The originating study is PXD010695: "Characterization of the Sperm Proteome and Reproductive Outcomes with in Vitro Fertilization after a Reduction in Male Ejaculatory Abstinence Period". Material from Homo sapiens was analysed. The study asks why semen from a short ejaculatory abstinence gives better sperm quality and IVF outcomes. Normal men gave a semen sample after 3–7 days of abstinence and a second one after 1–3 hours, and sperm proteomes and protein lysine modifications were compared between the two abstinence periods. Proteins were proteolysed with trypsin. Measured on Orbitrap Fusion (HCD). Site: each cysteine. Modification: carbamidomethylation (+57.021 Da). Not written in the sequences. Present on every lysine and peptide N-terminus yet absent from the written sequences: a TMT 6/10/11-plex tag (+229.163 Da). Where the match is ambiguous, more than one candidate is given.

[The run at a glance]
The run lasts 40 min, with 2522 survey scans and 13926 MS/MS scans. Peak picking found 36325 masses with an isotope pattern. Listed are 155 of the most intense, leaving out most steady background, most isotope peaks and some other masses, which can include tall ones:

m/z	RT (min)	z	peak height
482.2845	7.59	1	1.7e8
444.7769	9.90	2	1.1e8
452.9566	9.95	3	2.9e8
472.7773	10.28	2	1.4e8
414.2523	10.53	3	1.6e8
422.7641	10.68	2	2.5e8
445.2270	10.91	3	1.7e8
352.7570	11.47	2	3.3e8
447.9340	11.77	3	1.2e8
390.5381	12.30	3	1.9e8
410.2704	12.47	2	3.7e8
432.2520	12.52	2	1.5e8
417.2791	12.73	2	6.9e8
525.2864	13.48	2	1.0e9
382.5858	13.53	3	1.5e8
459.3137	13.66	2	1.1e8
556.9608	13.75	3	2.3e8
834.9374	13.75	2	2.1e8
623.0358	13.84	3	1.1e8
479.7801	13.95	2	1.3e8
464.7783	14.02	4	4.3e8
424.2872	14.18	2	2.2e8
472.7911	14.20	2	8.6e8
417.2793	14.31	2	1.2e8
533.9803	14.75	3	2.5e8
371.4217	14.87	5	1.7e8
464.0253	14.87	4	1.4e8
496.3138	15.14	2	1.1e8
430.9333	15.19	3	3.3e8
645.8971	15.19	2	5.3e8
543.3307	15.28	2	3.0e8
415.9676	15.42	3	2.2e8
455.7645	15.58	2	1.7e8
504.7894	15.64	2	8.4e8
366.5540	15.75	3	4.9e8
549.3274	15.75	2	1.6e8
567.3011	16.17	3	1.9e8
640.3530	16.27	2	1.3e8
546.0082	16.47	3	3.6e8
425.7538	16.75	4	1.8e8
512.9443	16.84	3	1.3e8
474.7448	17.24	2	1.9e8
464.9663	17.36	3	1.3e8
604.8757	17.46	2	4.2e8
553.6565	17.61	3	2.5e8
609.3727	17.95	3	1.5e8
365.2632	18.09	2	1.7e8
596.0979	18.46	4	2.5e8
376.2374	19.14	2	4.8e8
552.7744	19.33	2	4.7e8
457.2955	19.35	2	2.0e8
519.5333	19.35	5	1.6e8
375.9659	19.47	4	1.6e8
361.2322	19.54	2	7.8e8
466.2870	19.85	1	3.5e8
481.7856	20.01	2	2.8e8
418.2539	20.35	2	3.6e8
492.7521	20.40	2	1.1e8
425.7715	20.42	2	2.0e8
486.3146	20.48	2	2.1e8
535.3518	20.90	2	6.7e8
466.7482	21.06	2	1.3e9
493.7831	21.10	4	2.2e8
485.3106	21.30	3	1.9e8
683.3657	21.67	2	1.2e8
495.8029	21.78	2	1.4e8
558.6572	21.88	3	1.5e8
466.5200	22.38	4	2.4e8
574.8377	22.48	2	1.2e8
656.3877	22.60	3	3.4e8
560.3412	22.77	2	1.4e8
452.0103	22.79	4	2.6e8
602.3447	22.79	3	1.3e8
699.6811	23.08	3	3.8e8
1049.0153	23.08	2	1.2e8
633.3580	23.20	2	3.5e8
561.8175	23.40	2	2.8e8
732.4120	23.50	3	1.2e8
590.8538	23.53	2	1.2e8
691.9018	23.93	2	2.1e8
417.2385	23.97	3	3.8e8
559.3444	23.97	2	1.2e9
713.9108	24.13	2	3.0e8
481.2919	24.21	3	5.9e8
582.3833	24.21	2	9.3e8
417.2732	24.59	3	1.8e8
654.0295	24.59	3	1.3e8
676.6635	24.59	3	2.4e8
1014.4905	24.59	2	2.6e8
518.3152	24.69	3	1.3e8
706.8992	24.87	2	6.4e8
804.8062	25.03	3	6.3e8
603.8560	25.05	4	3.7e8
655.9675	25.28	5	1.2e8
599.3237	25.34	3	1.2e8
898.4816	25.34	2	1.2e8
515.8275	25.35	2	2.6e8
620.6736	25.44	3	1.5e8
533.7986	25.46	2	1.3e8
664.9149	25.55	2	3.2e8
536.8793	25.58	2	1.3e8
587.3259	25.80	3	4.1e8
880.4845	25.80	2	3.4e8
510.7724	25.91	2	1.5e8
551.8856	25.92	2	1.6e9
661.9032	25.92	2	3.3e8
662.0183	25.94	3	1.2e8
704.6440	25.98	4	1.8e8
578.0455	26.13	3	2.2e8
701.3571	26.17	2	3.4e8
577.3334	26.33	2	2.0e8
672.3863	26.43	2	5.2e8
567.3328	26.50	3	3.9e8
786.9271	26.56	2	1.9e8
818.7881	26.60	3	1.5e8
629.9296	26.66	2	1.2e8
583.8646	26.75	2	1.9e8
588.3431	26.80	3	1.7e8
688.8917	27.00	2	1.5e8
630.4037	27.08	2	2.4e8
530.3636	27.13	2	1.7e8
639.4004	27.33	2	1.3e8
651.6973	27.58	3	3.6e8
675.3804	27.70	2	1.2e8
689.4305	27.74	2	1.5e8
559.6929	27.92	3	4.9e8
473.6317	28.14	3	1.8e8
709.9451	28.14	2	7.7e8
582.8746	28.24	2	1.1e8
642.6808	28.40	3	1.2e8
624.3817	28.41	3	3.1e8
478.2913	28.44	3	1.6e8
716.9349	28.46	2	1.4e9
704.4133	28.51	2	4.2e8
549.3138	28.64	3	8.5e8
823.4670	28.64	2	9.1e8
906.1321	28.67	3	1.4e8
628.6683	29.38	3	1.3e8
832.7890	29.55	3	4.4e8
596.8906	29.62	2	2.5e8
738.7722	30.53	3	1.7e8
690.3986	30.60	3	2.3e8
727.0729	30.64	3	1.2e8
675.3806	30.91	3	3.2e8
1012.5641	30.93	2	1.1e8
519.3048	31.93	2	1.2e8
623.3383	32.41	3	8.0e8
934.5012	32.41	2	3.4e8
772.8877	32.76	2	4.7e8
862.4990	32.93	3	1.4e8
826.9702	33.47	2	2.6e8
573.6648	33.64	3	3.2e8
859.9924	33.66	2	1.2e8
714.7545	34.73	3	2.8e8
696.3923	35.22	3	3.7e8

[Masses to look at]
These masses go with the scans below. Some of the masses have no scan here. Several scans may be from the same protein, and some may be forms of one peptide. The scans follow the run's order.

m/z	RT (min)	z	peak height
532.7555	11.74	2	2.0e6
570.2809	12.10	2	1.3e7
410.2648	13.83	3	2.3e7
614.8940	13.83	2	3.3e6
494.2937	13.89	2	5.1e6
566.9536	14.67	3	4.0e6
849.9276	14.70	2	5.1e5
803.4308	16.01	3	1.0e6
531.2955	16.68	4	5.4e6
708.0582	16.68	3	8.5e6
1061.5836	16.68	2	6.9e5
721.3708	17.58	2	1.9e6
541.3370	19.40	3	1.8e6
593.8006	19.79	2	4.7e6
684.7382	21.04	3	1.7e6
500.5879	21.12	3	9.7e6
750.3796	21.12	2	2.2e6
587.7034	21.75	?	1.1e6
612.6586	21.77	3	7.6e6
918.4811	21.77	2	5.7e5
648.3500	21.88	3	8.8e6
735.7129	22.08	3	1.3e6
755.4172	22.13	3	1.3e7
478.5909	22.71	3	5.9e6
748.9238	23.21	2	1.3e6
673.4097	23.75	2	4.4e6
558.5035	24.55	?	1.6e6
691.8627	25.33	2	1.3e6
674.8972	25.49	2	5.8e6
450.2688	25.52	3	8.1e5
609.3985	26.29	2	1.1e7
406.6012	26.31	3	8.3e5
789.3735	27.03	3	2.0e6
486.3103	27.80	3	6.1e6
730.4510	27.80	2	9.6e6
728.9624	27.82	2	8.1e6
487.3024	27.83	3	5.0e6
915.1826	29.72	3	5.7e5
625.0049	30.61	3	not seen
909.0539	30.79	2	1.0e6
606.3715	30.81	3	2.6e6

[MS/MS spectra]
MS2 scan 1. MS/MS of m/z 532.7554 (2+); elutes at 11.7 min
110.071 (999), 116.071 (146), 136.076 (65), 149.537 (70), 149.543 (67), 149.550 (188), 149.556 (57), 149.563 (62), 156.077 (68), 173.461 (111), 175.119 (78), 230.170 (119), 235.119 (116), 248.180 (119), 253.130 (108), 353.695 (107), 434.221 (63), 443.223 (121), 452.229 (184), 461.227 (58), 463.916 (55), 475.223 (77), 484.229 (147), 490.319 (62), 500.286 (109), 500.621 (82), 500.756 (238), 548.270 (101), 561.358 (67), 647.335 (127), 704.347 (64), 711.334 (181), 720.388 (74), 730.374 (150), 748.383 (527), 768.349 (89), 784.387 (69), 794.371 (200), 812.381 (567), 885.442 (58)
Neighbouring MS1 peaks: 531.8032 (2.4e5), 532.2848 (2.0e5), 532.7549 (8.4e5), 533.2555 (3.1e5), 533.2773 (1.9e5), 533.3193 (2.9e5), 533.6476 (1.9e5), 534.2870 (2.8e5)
First choice: M(ox)GNYTHP (very high)
Fragment annotation: 110.071: Imm-H, 812.381: b5, 748.383: b5-CH4SO, 500.756: precursor-CH4SO^2, 794.371: b5-H2O, 711.334: b4, 116.071: y1, 647.335: b4-CH4SO, 230.170: cleaved tag, 235.119: y2-H2O, 253.130: y2, 548.270: b3, 475.223: b6^2, 784.387: a5, 136.076: Imm-Y, 885.442: b6-CH4SO

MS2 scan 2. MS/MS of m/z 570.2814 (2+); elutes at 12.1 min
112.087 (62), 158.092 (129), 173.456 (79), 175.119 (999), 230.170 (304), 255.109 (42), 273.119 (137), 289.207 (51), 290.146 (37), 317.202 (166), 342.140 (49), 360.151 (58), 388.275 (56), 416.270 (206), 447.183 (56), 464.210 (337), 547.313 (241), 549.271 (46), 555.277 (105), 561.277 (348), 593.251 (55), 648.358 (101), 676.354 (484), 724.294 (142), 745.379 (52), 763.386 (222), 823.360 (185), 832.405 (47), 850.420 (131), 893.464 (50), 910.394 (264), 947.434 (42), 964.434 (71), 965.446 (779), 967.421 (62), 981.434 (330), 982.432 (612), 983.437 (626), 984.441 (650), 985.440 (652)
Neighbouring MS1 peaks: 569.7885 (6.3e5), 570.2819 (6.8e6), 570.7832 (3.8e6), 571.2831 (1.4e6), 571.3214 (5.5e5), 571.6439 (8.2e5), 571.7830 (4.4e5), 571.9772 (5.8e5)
First choice: SVMESSDR (very high)
Fragment annotation: 175.119: y1, 965.446: b7, 676.354: b4, 561.277: precursor-H2O^2, 464.210: y4, 230.170: cleaved tag, 547.313: b3, 763.386: b5, 416.270: b2, 823.360: y7, 317.202: b1, 724.294: y6, 273.119: y2-NH3, 850.420: b6, 158.092: y1-NH3, 648.358: a4, 112.087: Imm-R-NH3, 360.151: y3-NH3, 447.183: y4-NH3, 388.275: a2, 593.251: y5, 745.379: b5-H2O, 289.207: a1, 832.405: b6-H2O, 947.434: b7-H2O, 290.146: y2

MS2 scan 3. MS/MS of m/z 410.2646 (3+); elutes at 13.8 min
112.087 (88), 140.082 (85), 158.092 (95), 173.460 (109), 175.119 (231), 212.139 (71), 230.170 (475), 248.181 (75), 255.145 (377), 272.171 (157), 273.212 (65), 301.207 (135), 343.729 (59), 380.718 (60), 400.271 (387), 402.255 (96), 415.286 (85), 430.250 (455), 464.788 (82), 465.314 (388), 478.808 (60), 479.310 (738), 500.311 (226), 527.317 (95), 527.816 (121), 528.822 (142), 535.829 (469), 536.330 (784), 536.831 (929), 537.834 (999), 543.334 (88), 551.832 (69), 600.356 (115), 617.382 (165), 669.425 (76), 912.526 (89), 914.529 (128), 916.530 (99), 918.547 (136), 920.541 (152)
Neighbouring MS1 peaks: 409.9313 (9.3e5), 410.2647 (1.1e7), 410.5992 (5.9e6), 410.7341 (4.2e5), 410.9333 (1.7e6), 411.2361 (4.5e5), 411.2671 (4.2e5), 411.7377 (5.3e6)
First choice: AELGKPR (very high)
Fragment annotation: 479.310: b5^2, 230.170: cleaved tag, 430.250: b2, 400.271: y5^2, 255.145: y2-NH3, 175.119: y1, 272.171: y2, 301.207: b1, 600.356: b4, 402.255: a2, 158.092: y1-NH3, 543.334: b3, 112.087: Imm-R-NH3, 464.788: y6^2, 669.425: y4-NH3, 273.212: a1, 343.729: y4^2

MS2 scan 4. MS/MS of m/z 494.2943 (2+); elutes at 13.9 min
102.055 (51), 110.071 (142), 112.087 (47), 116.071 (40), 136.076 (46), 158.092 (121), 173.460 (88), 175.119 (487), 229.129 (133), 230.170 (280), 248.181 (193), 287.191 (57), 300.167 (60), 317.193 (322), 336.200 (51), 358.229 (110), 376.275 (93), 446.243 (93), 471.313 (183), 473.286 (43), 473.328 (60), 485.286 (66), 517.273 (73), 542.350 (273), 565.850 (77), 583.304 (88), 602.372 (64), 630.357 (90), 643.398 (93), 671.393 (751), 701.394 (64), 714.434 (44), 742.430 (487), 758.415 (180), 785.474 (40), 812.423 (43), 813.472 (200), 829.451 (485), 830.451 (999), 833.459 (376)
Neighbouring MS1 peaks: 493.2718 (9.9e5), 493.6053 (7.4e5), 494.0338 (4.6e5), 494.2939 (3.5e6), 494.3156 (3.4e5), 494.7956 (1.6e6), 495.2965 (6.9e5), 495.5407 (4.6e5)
First choice: GALAEAAR (very high)
Fragment annotation: 671.393: b5, 175.119: y1, 742.430: b6, 317.193: y3, 230.170: cleaved tag, 542.350: b4, 813.472: b7, 471.313: b3, 229.129: y2-NH3, 158.092: y1-NH3, 358.229: b2, 643.398: a5, 630.357: y6, 517.273: y5, 485.286: precursor-H2O^2, 701.394: y7, 300.167: y3-NH3, 287.191: b1, 102.055: Imm-E, 112.087: Imm-R-NH3, 714.434: a6, 785.474: a7

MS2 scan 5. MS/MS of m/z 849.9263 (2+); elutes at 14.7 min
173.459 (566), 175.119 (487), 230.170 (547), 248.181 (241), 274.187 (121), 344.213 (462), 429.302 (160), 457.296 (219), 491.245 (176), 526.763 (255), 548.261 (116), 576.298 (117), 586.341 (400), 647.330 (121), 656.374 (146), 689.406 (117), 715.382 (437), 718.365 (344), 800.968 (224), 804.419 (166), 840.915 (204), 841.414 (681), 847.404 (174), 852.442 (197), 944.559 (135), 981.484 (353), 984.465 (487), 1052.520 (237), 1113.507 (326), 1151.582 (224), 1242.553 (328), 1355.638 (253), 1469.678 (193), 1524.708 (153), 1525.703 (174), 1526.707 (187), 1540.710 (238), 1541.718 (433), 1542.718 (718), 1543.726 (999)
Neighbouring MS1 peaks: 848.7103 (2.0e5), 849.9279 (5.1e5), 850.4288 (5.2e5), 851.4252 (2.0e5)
First choice: NLEEHEAVCVNR (very high)
Fragment annotation: 841.414: precursor-NH3^2, 230.170: cleaved tag, 984.465: y8, 175.119: y1, 344.213: b1, 715.382: b4, 586.341: b3, 981.484: b6, 718.365: y6, 1242.553: y10, 1113.507: y9, 526.763: b7^2, 1355.638: y11, 1052.520: b7, 1151.582: b8, 457.296: b2, 840.915: precursor-H2O^2, 852.442: b5, 491.245: b6^2, 847.404: y7, 429.302: a2, 647.330: y5, 576.298: b8^2, 548.261: y4

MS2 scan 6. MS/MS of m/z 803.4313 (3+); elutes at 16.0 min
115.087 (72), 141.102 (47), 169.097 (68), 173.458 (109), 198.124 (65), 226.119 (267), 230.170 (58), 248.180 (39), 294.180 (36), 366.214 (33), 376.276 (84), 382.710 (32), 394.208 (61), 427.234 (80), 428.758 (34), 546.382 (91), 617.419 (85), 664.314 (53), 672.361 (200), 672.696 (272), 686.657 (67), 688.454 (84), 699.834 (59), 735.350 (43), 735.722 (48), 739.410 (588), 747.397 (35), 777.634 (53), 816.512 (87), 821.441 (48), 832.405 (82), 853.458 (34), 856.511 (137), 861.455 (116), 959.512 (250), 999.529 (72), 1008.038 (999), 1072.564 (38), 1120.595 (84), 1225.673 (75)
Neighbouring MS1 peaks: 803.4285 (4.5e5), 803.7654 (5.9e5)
First choice: DPPATAAAATSPGSQPPKQAS (low)
Fragment annotation: 856.511: y6, 1225.673: y10, 230.170: cleaved tag, 853.458: b7, 428.758: y6^2

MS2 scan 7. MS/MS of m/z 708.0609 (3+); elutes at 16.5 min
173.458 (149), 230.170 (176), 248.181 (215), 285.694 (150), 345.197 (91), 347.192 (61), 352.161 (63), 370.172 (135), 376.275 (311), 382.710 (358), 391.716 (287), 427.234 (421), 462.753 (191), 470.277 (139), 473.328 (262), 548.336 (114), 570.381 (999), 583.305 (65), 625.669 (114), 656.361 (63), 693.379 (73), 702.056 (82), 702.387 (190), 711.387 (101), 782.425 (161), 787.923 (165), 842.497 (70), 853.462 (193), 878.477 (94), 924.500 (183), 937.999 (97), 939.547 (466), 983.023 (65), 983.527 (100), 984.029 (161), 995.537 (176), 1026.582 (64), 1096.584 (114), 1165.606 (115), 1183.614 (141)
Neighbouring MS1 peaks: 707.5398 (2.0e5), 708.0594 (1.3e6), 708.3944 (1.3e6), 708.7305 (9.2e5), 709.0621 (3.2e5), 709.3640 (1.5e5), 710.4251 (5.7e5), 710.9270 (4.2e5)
First choice: DPPATAAAATSPGSQPPK (very high)
Fragment annotation: 570.381: y3, 939.547: y7, 376.275: y1, 473.328: y2, 853.462: b7, 702.387: precursor-NH3^3, 924.500: b8, 230.170: cleaved tag, 995.537: b9, 782.425: b6, 285.694: y3^2, 1183.614: b11, 470.277: y7^2, 370.172: int(PGSQ), 1165.606: b11-H2O, 1096.584: b10, 711.387: b5, 345.197: b1, 702.056: precursor-H2O^3, 693.379: b5-H2O, 842.497: y6, 1026.582: y8

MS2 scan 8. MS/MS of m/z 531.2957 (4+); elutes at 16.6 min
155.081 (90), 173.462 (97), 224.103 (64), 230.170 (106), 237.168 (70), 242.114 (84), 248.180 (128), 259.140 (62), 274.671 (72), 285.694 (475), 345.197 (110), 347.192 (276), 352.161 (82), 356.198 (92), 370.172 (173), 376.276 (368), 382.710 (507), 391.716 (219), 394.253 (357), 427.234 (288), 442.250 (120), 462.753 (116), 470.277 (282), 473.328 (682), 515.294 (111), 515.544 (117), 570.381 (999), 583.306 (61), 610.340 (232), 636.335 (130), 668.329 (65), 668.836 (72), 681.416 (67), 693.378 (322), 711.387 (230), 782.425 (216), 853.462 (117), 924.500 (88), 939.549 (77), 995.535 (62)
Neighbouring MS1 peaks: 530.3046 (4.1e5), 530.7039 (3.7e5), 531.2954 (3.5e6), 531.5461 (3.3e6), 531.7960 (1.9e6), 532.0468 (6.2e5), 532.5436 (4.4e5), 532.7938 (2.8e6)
The same neutral mass as scan 7, at another charge and at about the same time. Recurring here: scan 7's b8, b9, y1, y2, y3, y3^2, y7 and y7^2.
First choice: DPPATAAAATSPGSQPPK (very high)
Fragment annotation: 570.381: y3, 473.328: y2, 285.694: y3^2, 376.276: y1, 693.378: b5-H2O, 470.277: y7^2, 610.340: b4, 711.387: b5, 782.425: b6, 370.172: int(PGSQ), 442.250: b2, 853.462: b7, 345.197: b1, 230.170: cleaved tag, 155.081: int(PG), 924.500: b8, 242.114: int(SPG), 939.549: y7, 237.168: y2^2, 681.416: y4-NH3, 224.103: int(SPG-H2O), 995.535: b9

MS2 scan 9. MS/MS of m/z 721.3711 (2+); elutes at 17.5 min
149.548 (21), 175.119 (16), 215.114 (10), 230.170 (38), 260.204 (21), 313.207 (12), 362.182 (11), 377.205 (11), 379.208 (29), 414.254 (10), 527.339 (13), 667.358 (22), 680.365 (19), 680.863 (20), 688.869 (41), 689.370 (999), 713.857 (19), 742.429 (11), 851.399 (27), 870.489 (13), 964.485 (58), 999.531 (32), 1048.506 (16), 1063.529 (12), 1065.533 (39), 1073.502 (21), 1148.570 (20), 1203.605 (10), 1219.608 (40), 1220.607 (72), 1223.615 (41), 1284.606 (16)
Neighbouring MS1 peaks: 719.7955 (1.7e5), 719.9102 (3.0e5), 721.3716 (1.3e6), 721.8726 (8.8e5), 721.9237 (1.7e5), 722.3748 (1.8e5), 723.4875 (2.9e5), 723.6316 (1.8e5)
First choice: M(ox)TISQQEFGR (high)
Fragment annotation: 689.370: precursor-CH4SO^2, 964.485: y8, 1065.533: y9, 230.170: cleaved tag, 999.531: b7-CH4SO, 379.208: y3, 851.399: y7, 1048.506: y9-NH3, 175.119: y1, 870.489: b6-CH4SO, 527.339: b3-CH4SO, 1063.529: b7, 742.429: b5-CH4SO, 362.182: y3-NH3, 377.205: b1, 215.114: y2-NH3, 414.254: b2-CH4SO

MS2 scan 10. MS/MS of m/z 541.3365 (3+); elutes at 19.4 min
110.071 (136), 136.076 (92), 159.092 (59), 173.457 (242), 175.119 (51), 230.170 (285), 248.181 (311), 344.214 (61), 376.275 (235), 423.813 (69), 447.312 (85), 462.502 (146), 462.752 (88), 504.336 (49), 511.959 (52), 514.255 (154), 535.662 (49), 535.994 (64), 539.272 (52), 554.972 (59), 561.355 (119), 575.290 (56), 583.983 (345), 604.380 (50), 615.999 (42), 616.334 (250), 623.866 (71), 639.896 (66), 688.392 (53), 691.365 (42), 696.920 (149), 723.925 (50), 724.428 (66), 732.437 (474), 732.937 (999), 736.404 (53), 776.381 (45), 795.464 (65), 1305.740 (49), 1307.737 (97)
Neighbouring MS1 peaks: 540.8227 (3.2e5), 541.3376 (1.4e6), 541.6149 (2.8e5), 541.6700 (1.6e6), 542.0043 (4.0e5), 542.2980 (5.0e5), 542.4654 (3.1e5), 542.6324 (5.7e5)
First choice: NAMTELKK (high)
Fragment annotation: 230.170: cleaved tag, 376.275: y1, 623.866: b7^2, 423.813: y3^2, 639.896: y7^2, 535.994: precursor-NH3^3 iso1, 344.214: b1, 604.380: y6^2, 535.662: precursor-NH3^3, 776.381: b5

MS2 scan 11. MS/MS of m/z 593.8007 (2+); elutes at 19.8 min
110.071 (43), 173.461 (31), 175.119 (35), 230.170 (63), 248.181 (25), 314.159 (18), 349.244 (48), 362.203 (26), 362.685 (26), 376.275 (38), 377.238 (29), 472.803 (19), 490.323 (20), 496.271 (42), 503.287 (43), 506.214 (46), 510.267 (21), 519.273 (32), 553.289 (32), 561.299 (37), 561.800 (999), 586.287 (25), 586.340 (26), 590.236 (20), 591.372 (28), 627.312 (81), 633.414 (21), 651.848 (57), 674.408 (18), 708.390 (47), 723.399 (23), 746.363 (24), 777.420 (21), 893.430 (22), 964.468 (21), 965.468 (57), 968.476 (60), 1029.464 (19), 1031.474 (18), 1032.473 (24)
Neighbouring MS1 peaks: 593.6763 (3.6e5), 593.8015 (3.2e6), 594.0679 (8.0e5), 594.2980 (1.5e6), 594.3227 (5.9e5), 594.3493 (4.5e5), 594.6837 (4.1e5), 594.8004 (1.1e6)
First choice: FLTM(ox)CNR (high)
Fragment annotation: 561.800: precursor-CH4SO^2, 230.170: cleaved tag, 349.244: a1, 175.119: y1, 377.238: b1, 591.372: b3, 746.363: y6-CH4SO, 490.323: b2, 674.408: b4-CH4SO

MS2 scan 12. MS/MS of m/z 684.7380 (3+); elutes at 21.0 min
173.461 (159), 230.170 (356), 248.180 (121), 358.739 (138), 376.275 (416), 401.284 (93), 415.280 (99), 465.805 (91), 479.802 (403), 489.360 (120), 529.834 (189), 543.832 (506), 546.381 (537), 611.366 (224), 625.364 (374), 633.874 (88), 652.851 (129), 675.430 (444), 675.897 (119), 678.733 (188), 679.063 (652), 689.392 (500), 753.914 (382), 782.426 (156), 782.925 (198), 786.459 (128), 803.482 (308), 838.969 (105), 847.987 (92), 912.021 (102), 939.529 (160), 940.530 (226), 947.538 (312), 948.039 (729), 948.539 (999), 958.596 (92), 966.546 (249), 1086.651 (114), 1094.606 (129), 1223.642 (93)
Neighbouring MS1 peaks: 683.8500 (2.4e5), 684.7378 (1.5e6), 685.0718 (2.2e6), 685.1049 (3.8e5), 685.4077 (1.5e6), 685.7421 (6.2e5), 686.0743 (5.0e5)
First choice: EKIEQYQEGLK (very high)
Fragment annotation: 948.539: y6-H2O, 679.063: precursor-NH3^3, 546.381: y3, 543.832: b5^2, 689.392: b7^2, 675.430: y4, 376.275: y1, 479.802: b4^2, 753.914: b8^2, 625.364: b6^2, 230.170: cleaved tag, 803.482: y5, 966.546: y6, 782.925: b9^2 iso1, 678.733: precursor-H2O^3, 782.426: b9^2, 358.739: b2^2, 1094.606: y7, 786.459: y5-NH3, 489.360: y2, 1086.651: b5, 838.969: b10^2, 415.280: b3^2, 1223.642: y8, 958.596: b4

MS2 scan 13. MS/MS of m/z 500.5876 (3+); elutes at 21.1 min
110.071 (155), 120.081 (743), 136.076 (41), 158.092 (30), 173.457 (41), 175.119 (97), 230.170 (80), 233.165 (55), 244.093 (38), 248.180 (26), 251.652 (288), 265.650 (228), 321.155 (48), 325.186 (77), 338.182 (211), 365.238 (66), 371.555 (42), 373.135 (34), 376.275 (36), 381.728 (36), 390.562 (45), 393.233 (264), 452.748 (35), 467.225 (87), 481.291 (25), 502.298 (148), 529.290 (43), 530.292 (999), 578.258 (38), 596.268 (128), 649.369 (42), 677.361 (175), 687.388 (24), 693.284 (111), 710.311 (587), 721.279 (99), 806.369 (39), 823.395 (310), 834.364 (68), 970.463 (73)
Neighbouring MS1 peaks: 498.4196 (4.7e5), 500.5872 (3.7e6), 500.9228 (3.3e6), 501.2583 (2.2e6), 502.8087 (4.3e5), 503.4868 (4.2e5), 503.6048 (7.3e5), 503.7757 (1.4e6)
First choice: YHFLNEEYR (very high)
Fragment annotation: 530.292: b2, 120.081: Imm-F, 710.311: y5, 823.395: y6, 393.233: b1, 265.650: b2^2, 338.182: y2, 677.361: b3, 110.071: Imm-H, 502.298: a2, 596.268: y4, 693.284: y5-NH3, 175.119: y1, 467.225: y3, 230.170: cleaved tag, 970.463: y7, 365.238: a1, 321.155: y2-NH3, 649.369: a3, 136.076: Imm-Y, 806.369: y6-NH3, 578.258: y4-H2O, 244.093: int(NE), 452.748: b5^2, 373.135: int(NEE), 158.092: y1-NH3

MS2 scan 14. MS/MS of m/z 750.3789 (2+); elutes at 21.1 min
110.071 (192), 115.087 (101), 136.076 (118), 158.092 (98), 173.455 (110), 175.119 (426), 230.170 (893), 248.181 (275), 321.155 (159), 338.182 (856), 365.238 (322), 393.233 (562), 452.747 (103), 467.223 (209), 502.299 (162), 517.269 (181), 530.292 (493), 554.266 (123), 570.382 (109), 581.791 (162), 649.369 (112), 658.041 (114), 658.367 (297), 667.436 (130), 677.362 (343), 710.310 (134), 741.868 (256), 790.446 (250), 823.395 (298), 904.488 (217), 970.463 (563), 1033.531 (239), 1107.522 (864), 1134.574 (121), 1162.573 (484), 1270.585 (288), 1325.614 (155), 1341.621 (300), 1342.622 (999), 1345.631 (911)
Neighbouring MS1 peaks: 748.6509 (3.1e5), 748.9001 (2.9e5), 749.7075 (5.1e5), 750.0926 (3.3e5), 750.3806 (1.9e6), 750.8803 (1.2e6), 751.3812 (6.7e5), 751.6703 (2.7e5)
Same neutral mass as scan 13, at another charge and at about the same time. Recurring here: scan 13's b3, b5^2, y1, y2, y3, y5, y6 and y7.
First choice: YHFLNEEYR (very high)
Fragment annotation: 230.170: cleaved tag, 1107.522: y8, 338.182: y2, 970.463: y7, 393.233: b1, 530.292: b2, 1162.573: b7, 175.119: y1, 677.362: b3, 365.238: a1, 823.395: y6, 741.868: precursor-NH3^2, 790.446: b4, 1033.531: b6, 904.488: b5, 467.223: y3, 110.071: Imm-H, 517.269: b6^2, 502.299: a2, 581.791: b7^2, 321.155: y2-NH3, 710.310: y5, 554.266: y8^2, 1134.574: a7, 136.076: Imm-Y, 649.369: a3, 452.747: b5^2, 158.092: y1-NH3

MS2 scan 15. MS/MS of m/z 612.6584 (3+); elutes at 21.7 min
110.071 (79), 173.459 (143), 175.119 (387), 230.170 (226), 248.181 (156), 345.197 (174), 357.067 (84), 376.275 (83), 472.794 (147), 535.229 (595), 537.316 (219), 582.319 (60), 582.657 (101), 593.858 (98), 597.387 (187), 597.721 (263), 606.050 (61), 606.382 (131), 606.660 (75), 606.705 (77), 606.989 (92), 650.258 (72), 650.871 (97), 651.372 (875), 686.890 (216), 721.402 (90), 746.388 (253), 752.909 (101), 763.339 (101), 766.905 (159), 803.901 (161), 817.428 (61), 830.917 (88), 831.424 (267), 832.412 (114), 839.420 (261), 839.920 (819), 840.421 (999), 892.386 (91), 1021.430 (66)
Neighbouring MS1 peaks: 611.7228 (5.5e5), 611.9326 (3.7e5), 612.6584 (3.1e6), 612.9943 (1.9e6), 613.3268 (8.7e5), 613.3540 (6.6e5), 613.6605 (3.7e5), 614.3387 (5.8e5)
First choice: DLKEELDACER (very high)
Fragment annotation: 651.372: b7^2, 535.229: y4, 175.119: y1, 831.424: b10^2, 746.388: y10^2, 230.170: cleaved tag, 537.316: b5^2, 686.890: b8^2, 345.197: b1, 766.905: b9^2, 472.794: b4^2, 763.339: y6, 593.858: b6^2, 606.989: precursor-H2O^3 iso1, 892.386: y7, 606.660: precursor-H2O^3, 650.258: y5, 1021.430: y8

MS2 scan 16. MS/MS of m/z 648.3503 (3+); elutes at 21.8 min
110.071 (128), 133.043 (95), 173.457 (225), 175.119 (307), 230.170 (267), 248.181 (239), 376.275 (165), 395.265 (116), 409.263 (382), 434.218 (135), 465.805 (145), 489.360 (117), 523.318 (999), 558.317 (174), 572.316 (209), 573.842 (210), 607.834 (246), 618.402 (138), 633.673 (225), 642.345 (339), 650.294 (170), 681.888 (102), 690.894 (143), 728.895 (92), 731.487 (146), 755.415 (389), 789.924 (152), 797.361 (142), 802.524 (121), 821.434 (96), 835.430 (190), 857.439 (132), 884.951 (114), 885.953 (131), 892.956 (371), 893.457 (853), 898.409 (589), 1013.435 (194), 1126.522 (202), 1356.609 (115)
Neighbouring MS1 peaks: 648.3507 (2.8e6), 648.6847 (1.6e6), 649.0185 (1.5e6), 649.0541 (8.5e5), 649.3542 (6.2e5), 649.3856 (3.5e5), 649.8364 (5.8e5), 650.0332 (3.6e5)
First choice: KTELDTFSECVR (very high)
Fragment annotation: 523.318: b5^2, 898.409: y7, 755.415: b9^2, 409.263: b3^2, 642.345: precursor-H2O^3, 175.119: y1, 230.170: cleaved tag, 573.842: b6^2, 1126.522: y9, 1013.435: y8, 835.430: b10^2, 650.294: y5, 465.805: b4^2, 690.894: b8^2, 797.361: y6, 434.218: y3, 1356.609: y11, 681.888: b8-H2O^2, 133.043: Imm-C(cam)

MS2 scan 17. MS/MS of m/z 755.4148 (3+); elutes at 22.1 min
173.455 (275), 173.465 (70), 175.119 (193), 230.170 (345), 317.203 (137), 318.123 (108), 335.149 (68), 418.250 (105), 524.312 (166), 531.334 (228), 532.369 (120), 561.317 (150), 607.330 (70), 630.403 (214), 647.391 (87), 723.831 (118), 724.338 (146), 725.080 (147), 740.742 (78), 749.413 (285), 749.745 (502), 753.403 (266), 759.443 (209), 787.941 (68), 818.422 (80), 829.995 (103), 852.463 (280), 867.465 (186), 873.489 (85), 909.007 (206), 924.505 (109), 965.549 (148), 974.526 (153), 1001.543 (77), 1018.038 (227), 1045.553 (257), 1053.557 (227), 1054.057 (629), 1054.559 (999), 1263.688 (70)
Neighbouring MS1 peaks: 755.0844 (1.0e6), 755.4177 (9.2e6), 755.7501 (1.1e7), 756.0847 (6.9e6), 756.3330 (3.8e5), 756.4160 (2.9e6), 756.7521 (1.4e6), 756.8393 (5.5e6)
First choice: STLVENQSEKELLCR (very high)
Fragment annotation: 749.745: precursor-NH3^3, 230.170: cleaved tag, 749.413: precursor-H2O^3, 852.463: b11^2, 753.403: y10^2, 1045.553: b14^2, 531.334: b3, 630.403: b4, 759.443: b5, 909.007: b12^2, 175.119: y1, 867.465: y12^2, 524.312: y6^2, 974.526: y14^2, 561.317: y4, 965.549: b13^2, 317.203: b1, 318.123: y2-NH3, 418.250: b2, 873.489: b6, 1001.543: b7, 1263.688: y8, 335.149: y2, 787.941: b10^2

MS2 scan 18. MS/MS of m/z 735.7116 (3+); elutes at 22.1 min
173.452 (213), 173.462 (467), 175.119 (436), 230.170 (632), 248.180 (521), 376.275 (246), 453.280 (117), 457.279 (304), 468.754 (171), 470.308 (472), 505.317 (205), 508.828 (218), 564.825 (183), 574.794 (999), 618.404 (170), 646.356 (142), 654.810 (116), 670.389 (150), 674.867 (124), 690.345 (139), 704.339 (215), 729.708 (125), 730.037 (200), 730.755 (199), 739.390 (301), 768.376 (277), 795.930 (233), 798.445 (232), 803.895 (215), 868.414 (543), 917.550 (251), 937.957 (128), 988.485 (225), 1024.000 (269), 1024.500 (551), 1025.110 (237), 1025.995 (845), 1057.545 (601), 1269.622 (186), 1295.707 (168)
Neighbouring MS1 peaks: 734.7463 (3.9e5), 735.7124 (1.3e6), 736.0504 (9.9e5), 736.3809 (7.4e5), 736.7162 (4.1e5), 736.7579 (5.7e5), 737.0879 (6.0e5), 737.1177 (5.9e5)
First choice: no reliable match

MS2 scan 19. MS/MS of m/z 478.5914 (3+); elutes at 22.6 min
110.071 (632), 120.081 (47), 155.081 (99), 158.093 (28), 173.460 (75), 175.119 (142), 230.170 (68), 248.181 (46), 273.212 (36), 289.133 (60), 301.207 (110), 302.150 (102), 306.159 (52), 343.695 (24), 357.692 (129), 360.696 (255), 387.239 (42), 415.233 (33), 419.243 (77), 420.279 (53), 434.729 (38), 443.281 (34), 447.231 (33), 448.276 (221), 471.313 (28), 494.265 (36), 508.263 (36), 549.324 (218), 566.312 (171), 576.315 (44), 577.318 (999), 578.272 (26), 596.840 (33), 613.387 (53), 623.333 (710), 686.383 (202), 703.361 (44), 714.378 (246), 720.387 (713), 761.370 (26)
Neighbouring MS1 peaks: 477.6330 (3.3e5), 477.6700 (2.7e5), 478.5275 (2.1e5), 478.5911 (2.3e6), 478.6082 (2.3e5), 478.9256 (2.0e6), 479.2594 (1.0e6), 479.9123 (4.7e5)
First choice: AFEHPGFIMR (very high)
Fragment annotation: 577.318: b3, 720.387: y6, 623.333: y5, 110.071: Imm-H, 360.696: y6^2, 714.378: b4, 448.276: b2, 549.324: a3, 686.383: a4, 566.312: y4, 175.119: y1, 357.692: b4^2, 301.207: b1, 302.150: int(PGF), 155.081: int(PG), 419.243: y3, 230.170: cleaved tag, 289.133: y2-NH3, 420.279: a2, 306.159: y2, 120.081: Imm-F, 703.361: y6-NH3, 434.729: b6^2, 273.212: a1, 508.263: b7^2, 415.233: int(PGFI), 158.093: y1-NH3

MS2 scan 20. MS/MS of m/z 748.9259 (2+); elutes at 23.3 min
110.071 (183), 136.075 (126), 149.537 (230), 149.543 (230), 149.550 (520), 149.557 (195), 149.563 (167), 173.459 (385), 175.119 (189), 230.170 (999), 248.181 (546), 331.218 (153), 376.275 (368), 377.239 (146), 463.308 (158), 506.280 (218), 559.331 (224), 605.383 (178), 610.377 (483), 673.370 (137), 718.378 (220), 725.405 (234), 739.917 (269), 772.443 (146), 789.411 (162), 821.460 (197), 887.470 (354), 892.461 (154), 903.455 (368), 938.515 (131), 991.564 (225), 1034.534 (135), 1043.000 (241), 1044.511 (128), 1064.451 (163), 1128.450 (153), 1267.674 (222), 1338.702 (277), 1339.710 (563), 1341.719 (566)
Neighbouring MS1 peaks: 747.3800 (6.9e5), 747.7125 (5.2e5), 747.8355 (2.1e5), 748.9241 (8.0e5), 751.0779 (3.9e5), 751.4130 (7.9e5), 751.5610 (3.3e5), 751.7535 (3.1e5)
First choice: FEGISEAASK (very high)
Fragment annotation: 230.170: cleaved tag, 376.275: y1, 739.917: precursor-H2O^2, 991.564: y8, 506.280: b2, 821.460: y6, 605.383: y4, 463.308: y2, 892.461: b6, 377.239: b1, 1034.534: b8

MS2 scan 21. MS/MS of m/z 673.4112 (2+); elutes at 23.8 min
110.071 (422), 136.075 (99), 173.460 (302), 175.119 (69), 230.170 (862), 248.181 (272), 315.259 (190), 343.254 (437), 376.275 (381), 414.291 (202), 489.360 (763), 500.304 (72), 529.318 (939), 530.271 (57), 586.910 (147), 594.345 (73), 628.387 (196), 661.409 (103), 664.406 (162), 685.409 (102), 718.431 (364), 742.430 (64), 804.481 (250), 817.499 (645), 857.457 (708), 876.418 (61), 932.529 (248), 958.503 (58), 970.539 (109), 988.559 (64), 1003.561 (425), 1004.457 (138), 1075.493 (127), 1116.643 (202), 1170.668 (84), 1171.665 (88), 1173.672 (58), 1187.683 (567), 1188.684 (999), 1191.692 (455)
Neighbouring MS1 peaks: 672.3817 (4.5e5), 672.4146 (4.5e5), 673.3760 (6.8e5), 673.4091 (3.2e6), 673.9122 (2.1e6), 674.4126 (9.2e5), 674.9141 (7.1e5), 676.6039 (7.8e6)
First choice: LADVGGDLK (very high)
Fragment annotation: 529.318: b3, 230.170: cleaved tag, 489.360: y2, 857.457: b7, 817.499: y6, 343.254: b1, 1003.561: y8, 376.275: y1, 718.431: y5, 932.529: y7, 414.291: b2, 628.387: b4, 315.259: a1, 664.406: precursor-H2O^2, 970.539: b8, 661.409: y4, 685.409: b5, 742.430: b6

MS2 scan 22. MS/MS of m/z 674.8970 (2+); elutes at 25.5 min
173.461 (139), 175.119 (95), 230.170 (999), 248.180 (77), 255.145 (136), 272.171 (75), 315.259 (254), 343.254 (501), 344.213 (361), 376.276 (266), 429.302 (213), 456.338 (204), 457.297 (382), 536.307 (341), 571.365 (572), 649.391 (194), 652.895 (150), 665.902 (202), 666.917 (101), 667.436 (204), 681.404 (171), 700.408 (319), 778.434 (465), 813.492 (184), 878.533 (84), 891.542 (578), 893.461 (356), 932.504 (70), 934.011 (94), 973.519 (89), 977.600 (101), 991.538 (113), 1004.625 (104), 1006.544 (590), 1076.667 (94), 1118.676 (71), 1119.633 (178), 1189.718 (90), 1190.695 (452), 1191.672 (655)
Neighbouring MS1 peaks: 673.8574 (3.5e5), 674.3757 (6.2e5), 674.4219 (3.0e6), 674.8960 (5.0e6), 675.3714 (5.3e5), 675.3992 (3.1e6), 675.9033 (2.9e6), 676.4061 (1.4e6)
First choice: IIDEICK (high)
Fragment annotation: 230.170: cleaved tag, 1006.544: y6, 571.365: b3, 343.254: b1, 778.434: y4, 893.461: y5, 536.307: y2, 700.408: b4, 376.276: y1, 315.259: a1, 456.338: b2, 649.391: y3, 813.492: b5, 973.519: b6

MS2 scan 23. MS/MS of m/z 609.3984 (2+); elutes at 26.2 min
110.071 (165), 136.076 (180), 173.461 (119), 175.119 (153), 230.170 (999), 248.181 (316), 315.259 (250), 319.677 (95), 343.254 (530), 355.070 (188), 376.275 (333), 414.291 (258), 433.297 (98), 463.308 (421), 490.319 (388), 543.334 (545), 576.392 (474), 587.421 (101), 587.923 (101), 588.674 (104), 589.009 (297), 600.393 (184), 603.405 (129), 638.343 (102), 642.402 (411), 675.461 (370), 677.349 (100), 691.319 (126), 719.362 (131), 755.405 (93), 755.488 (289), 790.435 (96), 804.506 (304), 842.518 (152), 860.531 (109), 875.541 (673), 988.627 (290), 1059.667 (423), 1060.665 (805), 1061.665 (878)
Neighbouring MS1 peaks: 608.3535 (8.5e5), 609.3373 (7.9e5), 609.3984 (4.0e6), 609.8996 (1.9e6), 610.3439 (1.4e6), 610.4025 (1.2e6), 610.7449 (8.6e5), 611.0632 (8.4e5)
First choice: LAEVLSK (high)
Fragment annotation: 230.170: cleaved tag, 875.541: y6, 543.334: b3, 343.254: b1, 576.392: y3, 463.308: y2, 642.402: b4, 675.461: y4, 376.275: y1, 804.506: y5, 755.488: b5, 414.291: b2, 315.259: a1, 600.393: precursor-H2O^2, 842.518: b6

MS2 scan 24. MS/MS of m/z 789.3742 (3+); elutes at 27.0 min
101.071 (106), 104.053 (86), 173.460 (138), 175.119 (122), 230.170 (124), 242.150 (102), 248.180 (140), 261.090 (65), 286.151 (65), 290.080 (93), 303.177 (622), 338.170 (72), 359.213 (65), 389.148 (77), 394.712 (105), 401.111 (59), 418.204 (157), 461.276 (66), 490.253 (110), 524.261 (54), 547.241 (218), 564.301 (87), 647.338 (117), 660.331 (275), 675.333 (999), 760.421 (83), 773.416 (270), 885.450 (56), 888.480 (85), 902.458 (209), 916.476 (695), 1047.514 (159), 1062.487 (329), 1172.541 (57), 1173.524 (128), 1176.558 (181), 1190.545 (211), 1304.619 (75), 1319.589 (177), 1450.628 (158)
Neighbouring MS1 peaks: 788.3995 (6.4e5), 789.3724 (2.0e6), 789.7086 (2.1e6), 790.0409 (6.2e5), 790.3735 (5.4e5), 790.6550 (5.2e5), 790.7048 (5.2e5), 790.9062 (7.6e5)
First choice: EMGQLQMEQCELLEDQR (very high)
Fragment annotation: 675.333: b4, 916.476: b6, 303.177: y2, 1062.487: y8, 660.331: y5, 773.416: y6, 1190.545: y9, 902.458: y7, 1176.558: b8, 1319.589: y10, 1047.514: b7, 1450.628: y11, 418.204: y3, 1173.524: y9-NH3, 230.170: cleaved tag, 175.119: y1, 647.338: a4, 490.253: b2, 101.071: Imm-Q, 242.150: int(QL), 290.080: int(CE), 104.053: Imm-M, 888.480: a6, 389.148: int(QME), 1304.619: b9, 286.151: y2-NH3, 261.090: int(ME), 359.213: b1, 1172.541: y9-H2O

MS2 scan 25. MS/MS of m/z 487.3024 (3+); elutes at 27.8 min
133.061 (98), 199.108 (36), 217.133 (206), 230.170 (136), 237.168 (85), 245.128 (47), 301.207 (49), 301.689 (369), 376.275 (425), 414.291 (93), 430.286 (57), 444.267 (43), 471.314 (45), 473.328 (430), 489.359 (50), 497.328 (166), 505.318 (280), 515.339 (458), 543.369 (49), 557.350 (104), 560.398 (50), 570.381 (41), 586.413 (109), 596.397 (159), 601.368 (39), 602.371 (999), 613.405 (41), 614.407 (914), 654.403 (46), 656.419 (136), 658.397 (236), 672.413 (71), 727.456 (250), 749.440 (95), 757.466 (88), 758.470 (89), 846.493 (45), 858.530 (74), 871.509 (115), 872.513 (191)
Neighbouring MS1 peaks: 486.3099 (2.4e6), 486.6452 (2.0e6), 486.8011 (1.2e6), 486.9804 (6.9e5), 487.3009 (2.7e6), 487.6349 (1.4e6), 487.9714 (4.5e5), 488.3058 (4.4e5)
First choice: ALTVPFPEK (very high)
Fragment annotation: 602.371: y3, 614.407: b4, 515.339: b3, 376.275: y1, 301.689: y3^2, 505.318: y2, 217.133: int(PF-CO), 497.328: b3-H2O, 596.397: b4-H2O, 230.170: cleaved tag, 749.440: y4, 414.291: b2, 858.530: b6, 301.207: b1, 245.128: int(PF), 846.493: y5
Further peaks fit a co-eluting peptide: SIIDVNLPK [z=3] - 430.286: b2, 473.328: y2, 543.369: b3, 586.413: y3, 658.397: b4, 757.466: b5, 871.509: b6

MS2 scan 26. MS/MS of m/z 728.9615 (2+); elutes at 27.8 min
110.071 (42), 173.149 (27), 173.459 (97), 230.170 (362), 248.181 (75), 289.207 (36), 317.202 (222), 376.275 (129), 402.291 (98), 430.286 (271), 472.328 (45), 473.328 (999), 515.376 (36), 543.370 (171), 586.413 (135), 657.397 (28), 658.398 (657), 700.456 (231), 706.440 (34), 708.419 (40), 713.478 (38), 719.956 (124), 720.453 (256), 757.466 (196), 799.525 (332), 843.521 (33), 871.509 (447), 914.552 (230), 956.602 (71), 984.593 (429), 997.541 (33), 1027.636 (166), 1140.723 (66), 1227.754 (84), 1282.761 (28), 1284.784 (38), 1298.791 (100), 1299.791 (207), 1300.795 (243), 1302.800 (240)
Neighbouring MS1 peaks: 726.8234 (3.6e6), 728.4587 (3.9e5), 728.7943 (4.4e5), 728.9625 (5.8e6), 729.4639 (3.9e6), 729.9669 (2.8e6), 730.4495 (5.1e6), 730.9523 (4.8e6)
First choice: SIIDVNLPK (very high)
Fragment annotation: 473.328: y2, 658.398: b4, 871.509: b6, 984.593: b7, 230.170: cleaved tag, 799.525: y5, 430.286: b2, 720.453: precursor-NH3^2, 700.456: y4, 914.552: y6, 317.202: b1, 757.466: b5, 543.370: b3, 1027.636: y7, 586.413: y3, 376.275: y1, 719.956: precursor-H2O^2, 402.291: a2, 956.602: a7, 1140.723: y8, 515.376: a3, 289.207: a1

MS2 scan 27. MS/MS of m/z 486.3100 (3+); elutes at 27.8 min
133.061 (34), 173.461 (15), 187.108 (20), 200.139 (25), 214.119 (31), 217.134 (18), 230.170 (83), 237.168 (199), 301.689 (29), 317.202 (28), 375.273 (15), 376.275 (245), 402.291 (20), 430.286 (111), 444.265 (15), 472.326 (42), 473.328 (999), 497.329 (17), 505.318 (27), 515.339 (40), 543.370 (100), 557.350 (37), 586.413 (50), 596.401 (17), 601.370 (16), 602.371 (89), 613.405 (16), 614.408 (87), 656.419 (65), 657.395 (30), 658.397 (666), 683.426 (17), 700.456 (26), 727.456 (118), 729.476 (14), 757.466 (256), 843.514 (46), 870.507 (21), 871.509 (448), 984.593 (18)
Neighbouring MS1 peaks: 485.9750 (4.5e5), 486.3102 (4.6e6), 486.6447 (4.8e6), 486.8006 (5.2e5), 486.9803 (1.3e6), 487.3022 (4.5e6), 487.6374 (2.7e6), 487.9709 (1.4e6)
Same neutral mass as scan 26, in a different charge state and at about the same time. Shared peaks include scan 26's b4, b5, b6, b7, y1, y2, y3 and y4.
First choice: SIIDVNLPK (very high)
Fragment annotation: 473.328: y2, 658.397: b4, 871.509: b6, 757.466: b5, 376.275: y1, 237.168: y2^2, 430.286: b2, 543.370: b3, 230.170: cleaved tag, 586.413: y3, 843.514: a6, 214.119: int(VN), 317.202: b1, 505.318: y7-H2O^2, 700.456: y4, 402.291: a2, 984.593: b7, 683.426: y4-NH3

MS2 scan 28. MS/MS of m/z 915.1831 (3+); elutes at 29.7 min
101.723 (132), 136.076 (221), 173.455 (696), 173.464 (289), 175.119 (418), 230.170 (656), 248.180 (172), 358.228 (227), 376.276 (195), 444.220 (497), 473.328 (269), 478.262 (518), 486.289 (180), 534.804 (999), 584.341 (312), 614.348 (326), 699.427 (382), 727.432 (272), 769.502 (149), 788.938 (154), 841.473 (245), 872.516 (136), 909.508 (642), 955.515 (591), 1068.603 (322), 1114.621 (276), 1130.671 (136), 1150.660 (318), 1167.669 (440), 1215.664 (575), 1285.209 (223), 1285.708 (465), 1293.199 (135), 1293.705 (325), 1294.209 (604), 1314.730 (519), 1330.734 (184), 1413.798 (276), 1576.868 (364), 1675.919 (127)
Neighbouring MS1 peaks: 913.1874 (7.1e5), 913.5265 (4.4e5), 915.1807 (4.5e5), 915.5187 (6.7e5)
First choice: QQQLNNLVYVVTNQAKPGDR (very high)
Fragment annotation: 230.170: cleaved tag, 909.508: precursor-NH3^3, 955.515: b6, 1215.664: y9, 1314.730: y10, 444.220: y4, 1285.708: b19^2 iso1, 1167.669: b8, 175.119: y1, 1576.868: y12, 614.348: b3, 1068.603: b7, 1150.660: b16^2, 1114.621: y8, 1413.798: y11, 727.432: b4, 841.473: b5, 358.228: b1, 1285.209: b19^2, 136.076: Imm-Y, 1330.734: b9, 486.289: b2, 788.938: y12^2, 872.516: y6, 1675.919: y13

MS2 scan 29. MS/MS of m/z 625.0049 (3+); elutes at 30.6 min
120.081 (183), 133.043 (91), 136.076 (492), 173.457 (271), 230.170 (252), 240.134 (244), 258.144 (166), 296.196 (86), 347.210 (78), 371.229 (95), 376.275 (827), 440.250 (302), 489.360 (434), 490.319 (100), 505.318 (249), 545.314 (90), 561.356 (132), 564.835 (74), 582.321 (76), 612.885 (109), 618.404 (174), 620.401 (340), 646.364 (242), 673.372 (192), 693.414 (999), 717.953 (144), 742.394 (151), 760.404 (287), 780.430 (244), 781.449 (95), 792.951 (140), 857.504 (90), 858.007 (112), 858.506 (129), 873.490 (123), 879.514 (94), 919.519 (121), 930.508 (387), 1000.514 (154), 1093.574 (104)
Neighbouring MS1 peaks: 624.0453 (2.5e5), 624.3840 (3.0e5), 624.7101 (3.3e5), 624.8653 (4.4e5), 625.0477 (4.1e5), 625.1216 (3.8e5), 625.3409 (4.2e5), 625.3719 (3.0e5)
First choice: SDLQSLGYCMLK (very high)
Fragment annotation: 376.275: y1, 136.076: Imm-Y, 489.360: y2, 930.508: b7, 620.401: y3, 760.404: b5, 230.170: cleaved tag, 780.430: y4, 240.134: int(SLG-H2O), 673.372: b4, 258.144: int(SLG), 1000.514: y6, 742.394: b5-H2O, 873.490: b6, 1093.574: b8, 133.043: Imm-C(cam), 545.314: b3

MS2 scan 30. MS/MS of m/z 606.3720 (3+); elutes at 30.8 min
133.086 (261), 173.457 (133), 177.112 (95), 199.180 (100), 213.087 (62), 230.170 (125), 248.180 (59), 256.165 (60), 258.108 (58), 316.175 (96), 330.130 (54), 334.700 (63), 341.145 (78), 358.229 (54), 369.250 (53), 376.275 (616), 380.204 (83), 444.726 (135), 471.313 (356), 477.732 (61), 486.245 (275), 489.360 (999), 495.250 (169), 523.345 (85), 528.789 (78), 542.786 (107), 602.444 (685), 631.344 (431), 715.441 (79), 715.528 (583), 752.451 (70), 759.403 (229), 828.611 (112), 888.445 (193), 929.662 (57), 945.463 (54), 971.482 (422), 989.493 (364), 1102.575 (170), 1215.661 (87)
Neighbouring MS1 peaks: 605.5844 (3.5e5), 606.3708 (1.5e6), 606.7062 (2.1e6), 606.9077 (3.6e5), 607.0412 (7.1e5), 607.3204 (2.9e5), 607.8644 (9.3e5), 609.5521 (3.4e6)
First choice: GALCQETILIIK (very high)
Fragment annotation: 489.360: y2, 602.444: y3, 376.275: y1, 715.528: y4, 631.344: b4, 971.482: b7-H2O, 989.493: b7, 471.313: b3, 759.403: b5, 888.445: b6, 1102.575: b8, 230.170: cleaved tag, 828.611: y5, 1215.661: b9, 258.108: int(QE), 929.662: y6, 358.229: b2

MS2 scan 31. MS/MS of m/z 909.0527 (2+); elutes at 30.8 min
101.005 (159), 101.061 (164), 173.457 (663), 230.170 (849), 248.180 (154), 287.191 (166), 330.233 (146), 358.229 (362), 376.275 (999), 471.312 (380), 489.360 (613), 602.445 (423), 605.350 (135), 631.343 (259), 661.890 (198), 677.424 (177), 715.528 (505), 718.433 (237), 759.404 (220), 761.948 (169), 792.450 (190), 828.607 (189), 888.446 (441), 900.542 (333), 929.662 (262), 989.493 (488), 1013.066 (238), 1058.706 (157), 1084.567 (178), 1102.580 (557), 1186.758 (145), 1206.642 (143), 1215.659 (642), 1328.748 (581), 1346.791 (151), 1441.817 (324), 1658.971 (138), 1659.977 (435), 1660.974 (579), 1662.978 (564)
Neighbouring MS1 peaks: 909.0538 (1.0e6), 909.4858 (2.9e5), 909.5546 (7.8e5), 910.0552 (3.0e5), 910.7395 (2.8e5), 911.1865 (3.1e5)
The same neutral mass as scan 30, at another charge and at about the same time. Shared peaks include scan 30's b8, b9, y1, y2, y3, y4, y5 and y6.
First choice: GALCQETILIIK (very high)
Fragment annotation: 376.275: y1, 230.170: cleaved tag, 1215.659: b9, 489.360: y2, 1328.748: b10, 1102.580: b8, 715.528: y4, 989.493: b7, 888.446: b6, 602.445: y3, 471.312: b3, 358.229: b2, 900.542: precursor-NH3^2, 1441.817: b11, 929.662: y6, 631.343: b4, 759.404: b5, 828.607: y5, 1084.567: b8-H2O, 287.191: b1, 1058.706: y7, 1346.791: y9, 330.233: a2, 1186.758: y8

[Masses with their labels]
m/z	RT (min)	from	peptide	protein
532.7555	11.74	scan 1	M(ox)GNYTHP	CFAP77
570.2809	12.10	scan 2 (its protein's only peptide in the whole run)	SVMESSDR	NUP35 (rests on one peptide)
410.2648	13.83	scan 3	AELGKPR	CFAP77
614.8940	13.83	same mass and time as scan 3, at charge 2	AELGKPR	CFAP77
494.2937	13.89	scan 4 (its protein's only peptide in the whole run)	GALAEAAR	AKT1S1 (rests on one peptide)
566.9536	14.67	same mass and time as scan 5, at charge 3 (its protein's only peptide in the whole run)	NLEEHEAVCVNR	GTSF1L (rests on one peptide)
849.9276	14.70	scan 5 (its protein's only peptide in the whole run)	NLEEHEAVCVNR	GTSF1L (rests on one peptide)
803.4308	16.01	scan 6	DPPATAAAATSPGSQPPKQAS (uncertain)	MPC1L, if the peptide is right
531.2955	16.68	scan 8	DPPATAAAATSPGSQPPK	MPC1L
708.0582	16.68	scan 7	DPPATAAAATSPGSQPPK	MPC1L
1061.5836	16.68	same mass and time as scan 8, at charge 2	DPPATAAAATSPGSQPPK	MPC1L
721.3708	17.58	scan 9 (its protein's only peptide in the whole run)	M(ox)TISQQEFGR	PSMD4 (rests on one peptide)
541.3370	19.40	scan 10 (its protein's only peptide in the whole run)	NAMTELKK	CERT1 (rests on one peptide)
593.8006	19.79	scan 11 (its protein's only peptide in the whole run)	FLTM(ox)CNR	FAF1 (rests on one peptide)
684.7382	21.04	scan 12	EKIEQYQEGLK	DNAH7
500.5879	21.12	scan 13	YHFLNEEYR	CCDC136
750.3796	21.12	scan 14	YHFLNEEYR	CCDC136
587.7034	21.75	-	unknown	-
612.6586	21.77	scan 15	DLKEELDACER	CCDC136
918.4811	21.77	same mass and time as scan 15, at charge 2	DLKEELDACER	CCDC136
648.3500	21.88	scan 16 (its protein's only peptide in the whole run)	KTELDTFSECVR	DRC3 (rests on one peptide)
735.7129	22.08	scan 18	unknown	-
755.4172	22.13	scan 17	STLVENQSEKELLCR	CCDC136
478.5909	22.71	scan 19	AFEHPGFIMR	DNAH7
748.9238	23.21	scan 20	FEGISEAASK	DNAH7
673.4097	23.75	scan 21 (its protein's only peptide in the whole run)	LADVGGDLK	SYNRG (rests on one peptide)
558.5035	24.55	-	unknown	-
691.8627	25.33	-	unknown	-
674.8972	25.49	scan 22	IIDEICK	DNAH7
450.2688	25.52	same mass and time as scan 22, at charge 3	IIDEICK	DNAH7
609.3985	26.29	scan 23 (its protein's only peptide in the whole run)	LAEVLSK	IQCN (rests on one peptide)
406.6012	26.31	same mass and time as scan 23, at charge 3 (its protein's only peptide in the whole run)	LAEVLSK	IQCN (rests on one peptide)
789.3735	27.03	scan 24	EMGQLQMEQCELLEDQR	CCDC136
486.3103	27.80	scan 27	SIIDVNLPK	DNAH7
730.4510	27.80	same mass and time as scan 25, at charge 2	ALTVPFPEK	DNAH7
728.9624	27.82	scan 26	SIIDVNLPK	DNAH7
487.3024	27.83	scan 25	ALTVPFPEK	DNAH7
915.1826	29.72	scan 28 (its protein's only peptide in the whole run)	QQQLNNLVYVVTNQAKPGDR	GSTCD (rests on one peptide)
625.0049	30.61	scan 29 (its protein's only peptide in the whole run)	SDLQSLGYCMLK	VRK3 (rests on one peptide)
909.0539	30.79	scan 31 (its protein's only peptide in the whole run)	GALCQETILIIK	TEX101 (rests on one peptide)
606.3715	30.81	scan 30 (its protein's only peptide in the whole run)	GALCQETILIIK	TEX101 (rests on one peptide)

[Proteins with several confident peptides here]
- Scans 1 and 3: 2 peptides of Cilia- and flagella-associated protein 77 (CFAP77, Q6ZQR2). These scans cover residues 102-108 and 314-320 of its 320 residues.
- Scans 12, 19, 20, 22, 25, 26 and 27: 6 peptides of Dynein axonemal heavy chain 7 (DNAH7, Q8WXX0). These scans cover residues 396-405, 522-528, 676-686, 888-897, 1531-1539 and 1902-1910 of its 4024 residues.
- Scans 13, 14, 15, 17 and 24: 4 peptides of Coiled-coil domain-containing protein 136 (CCDC136, Q96JN2). These scans cover residues 233-241, 407-421, 556-572 and 890-900 of its 1154 residues.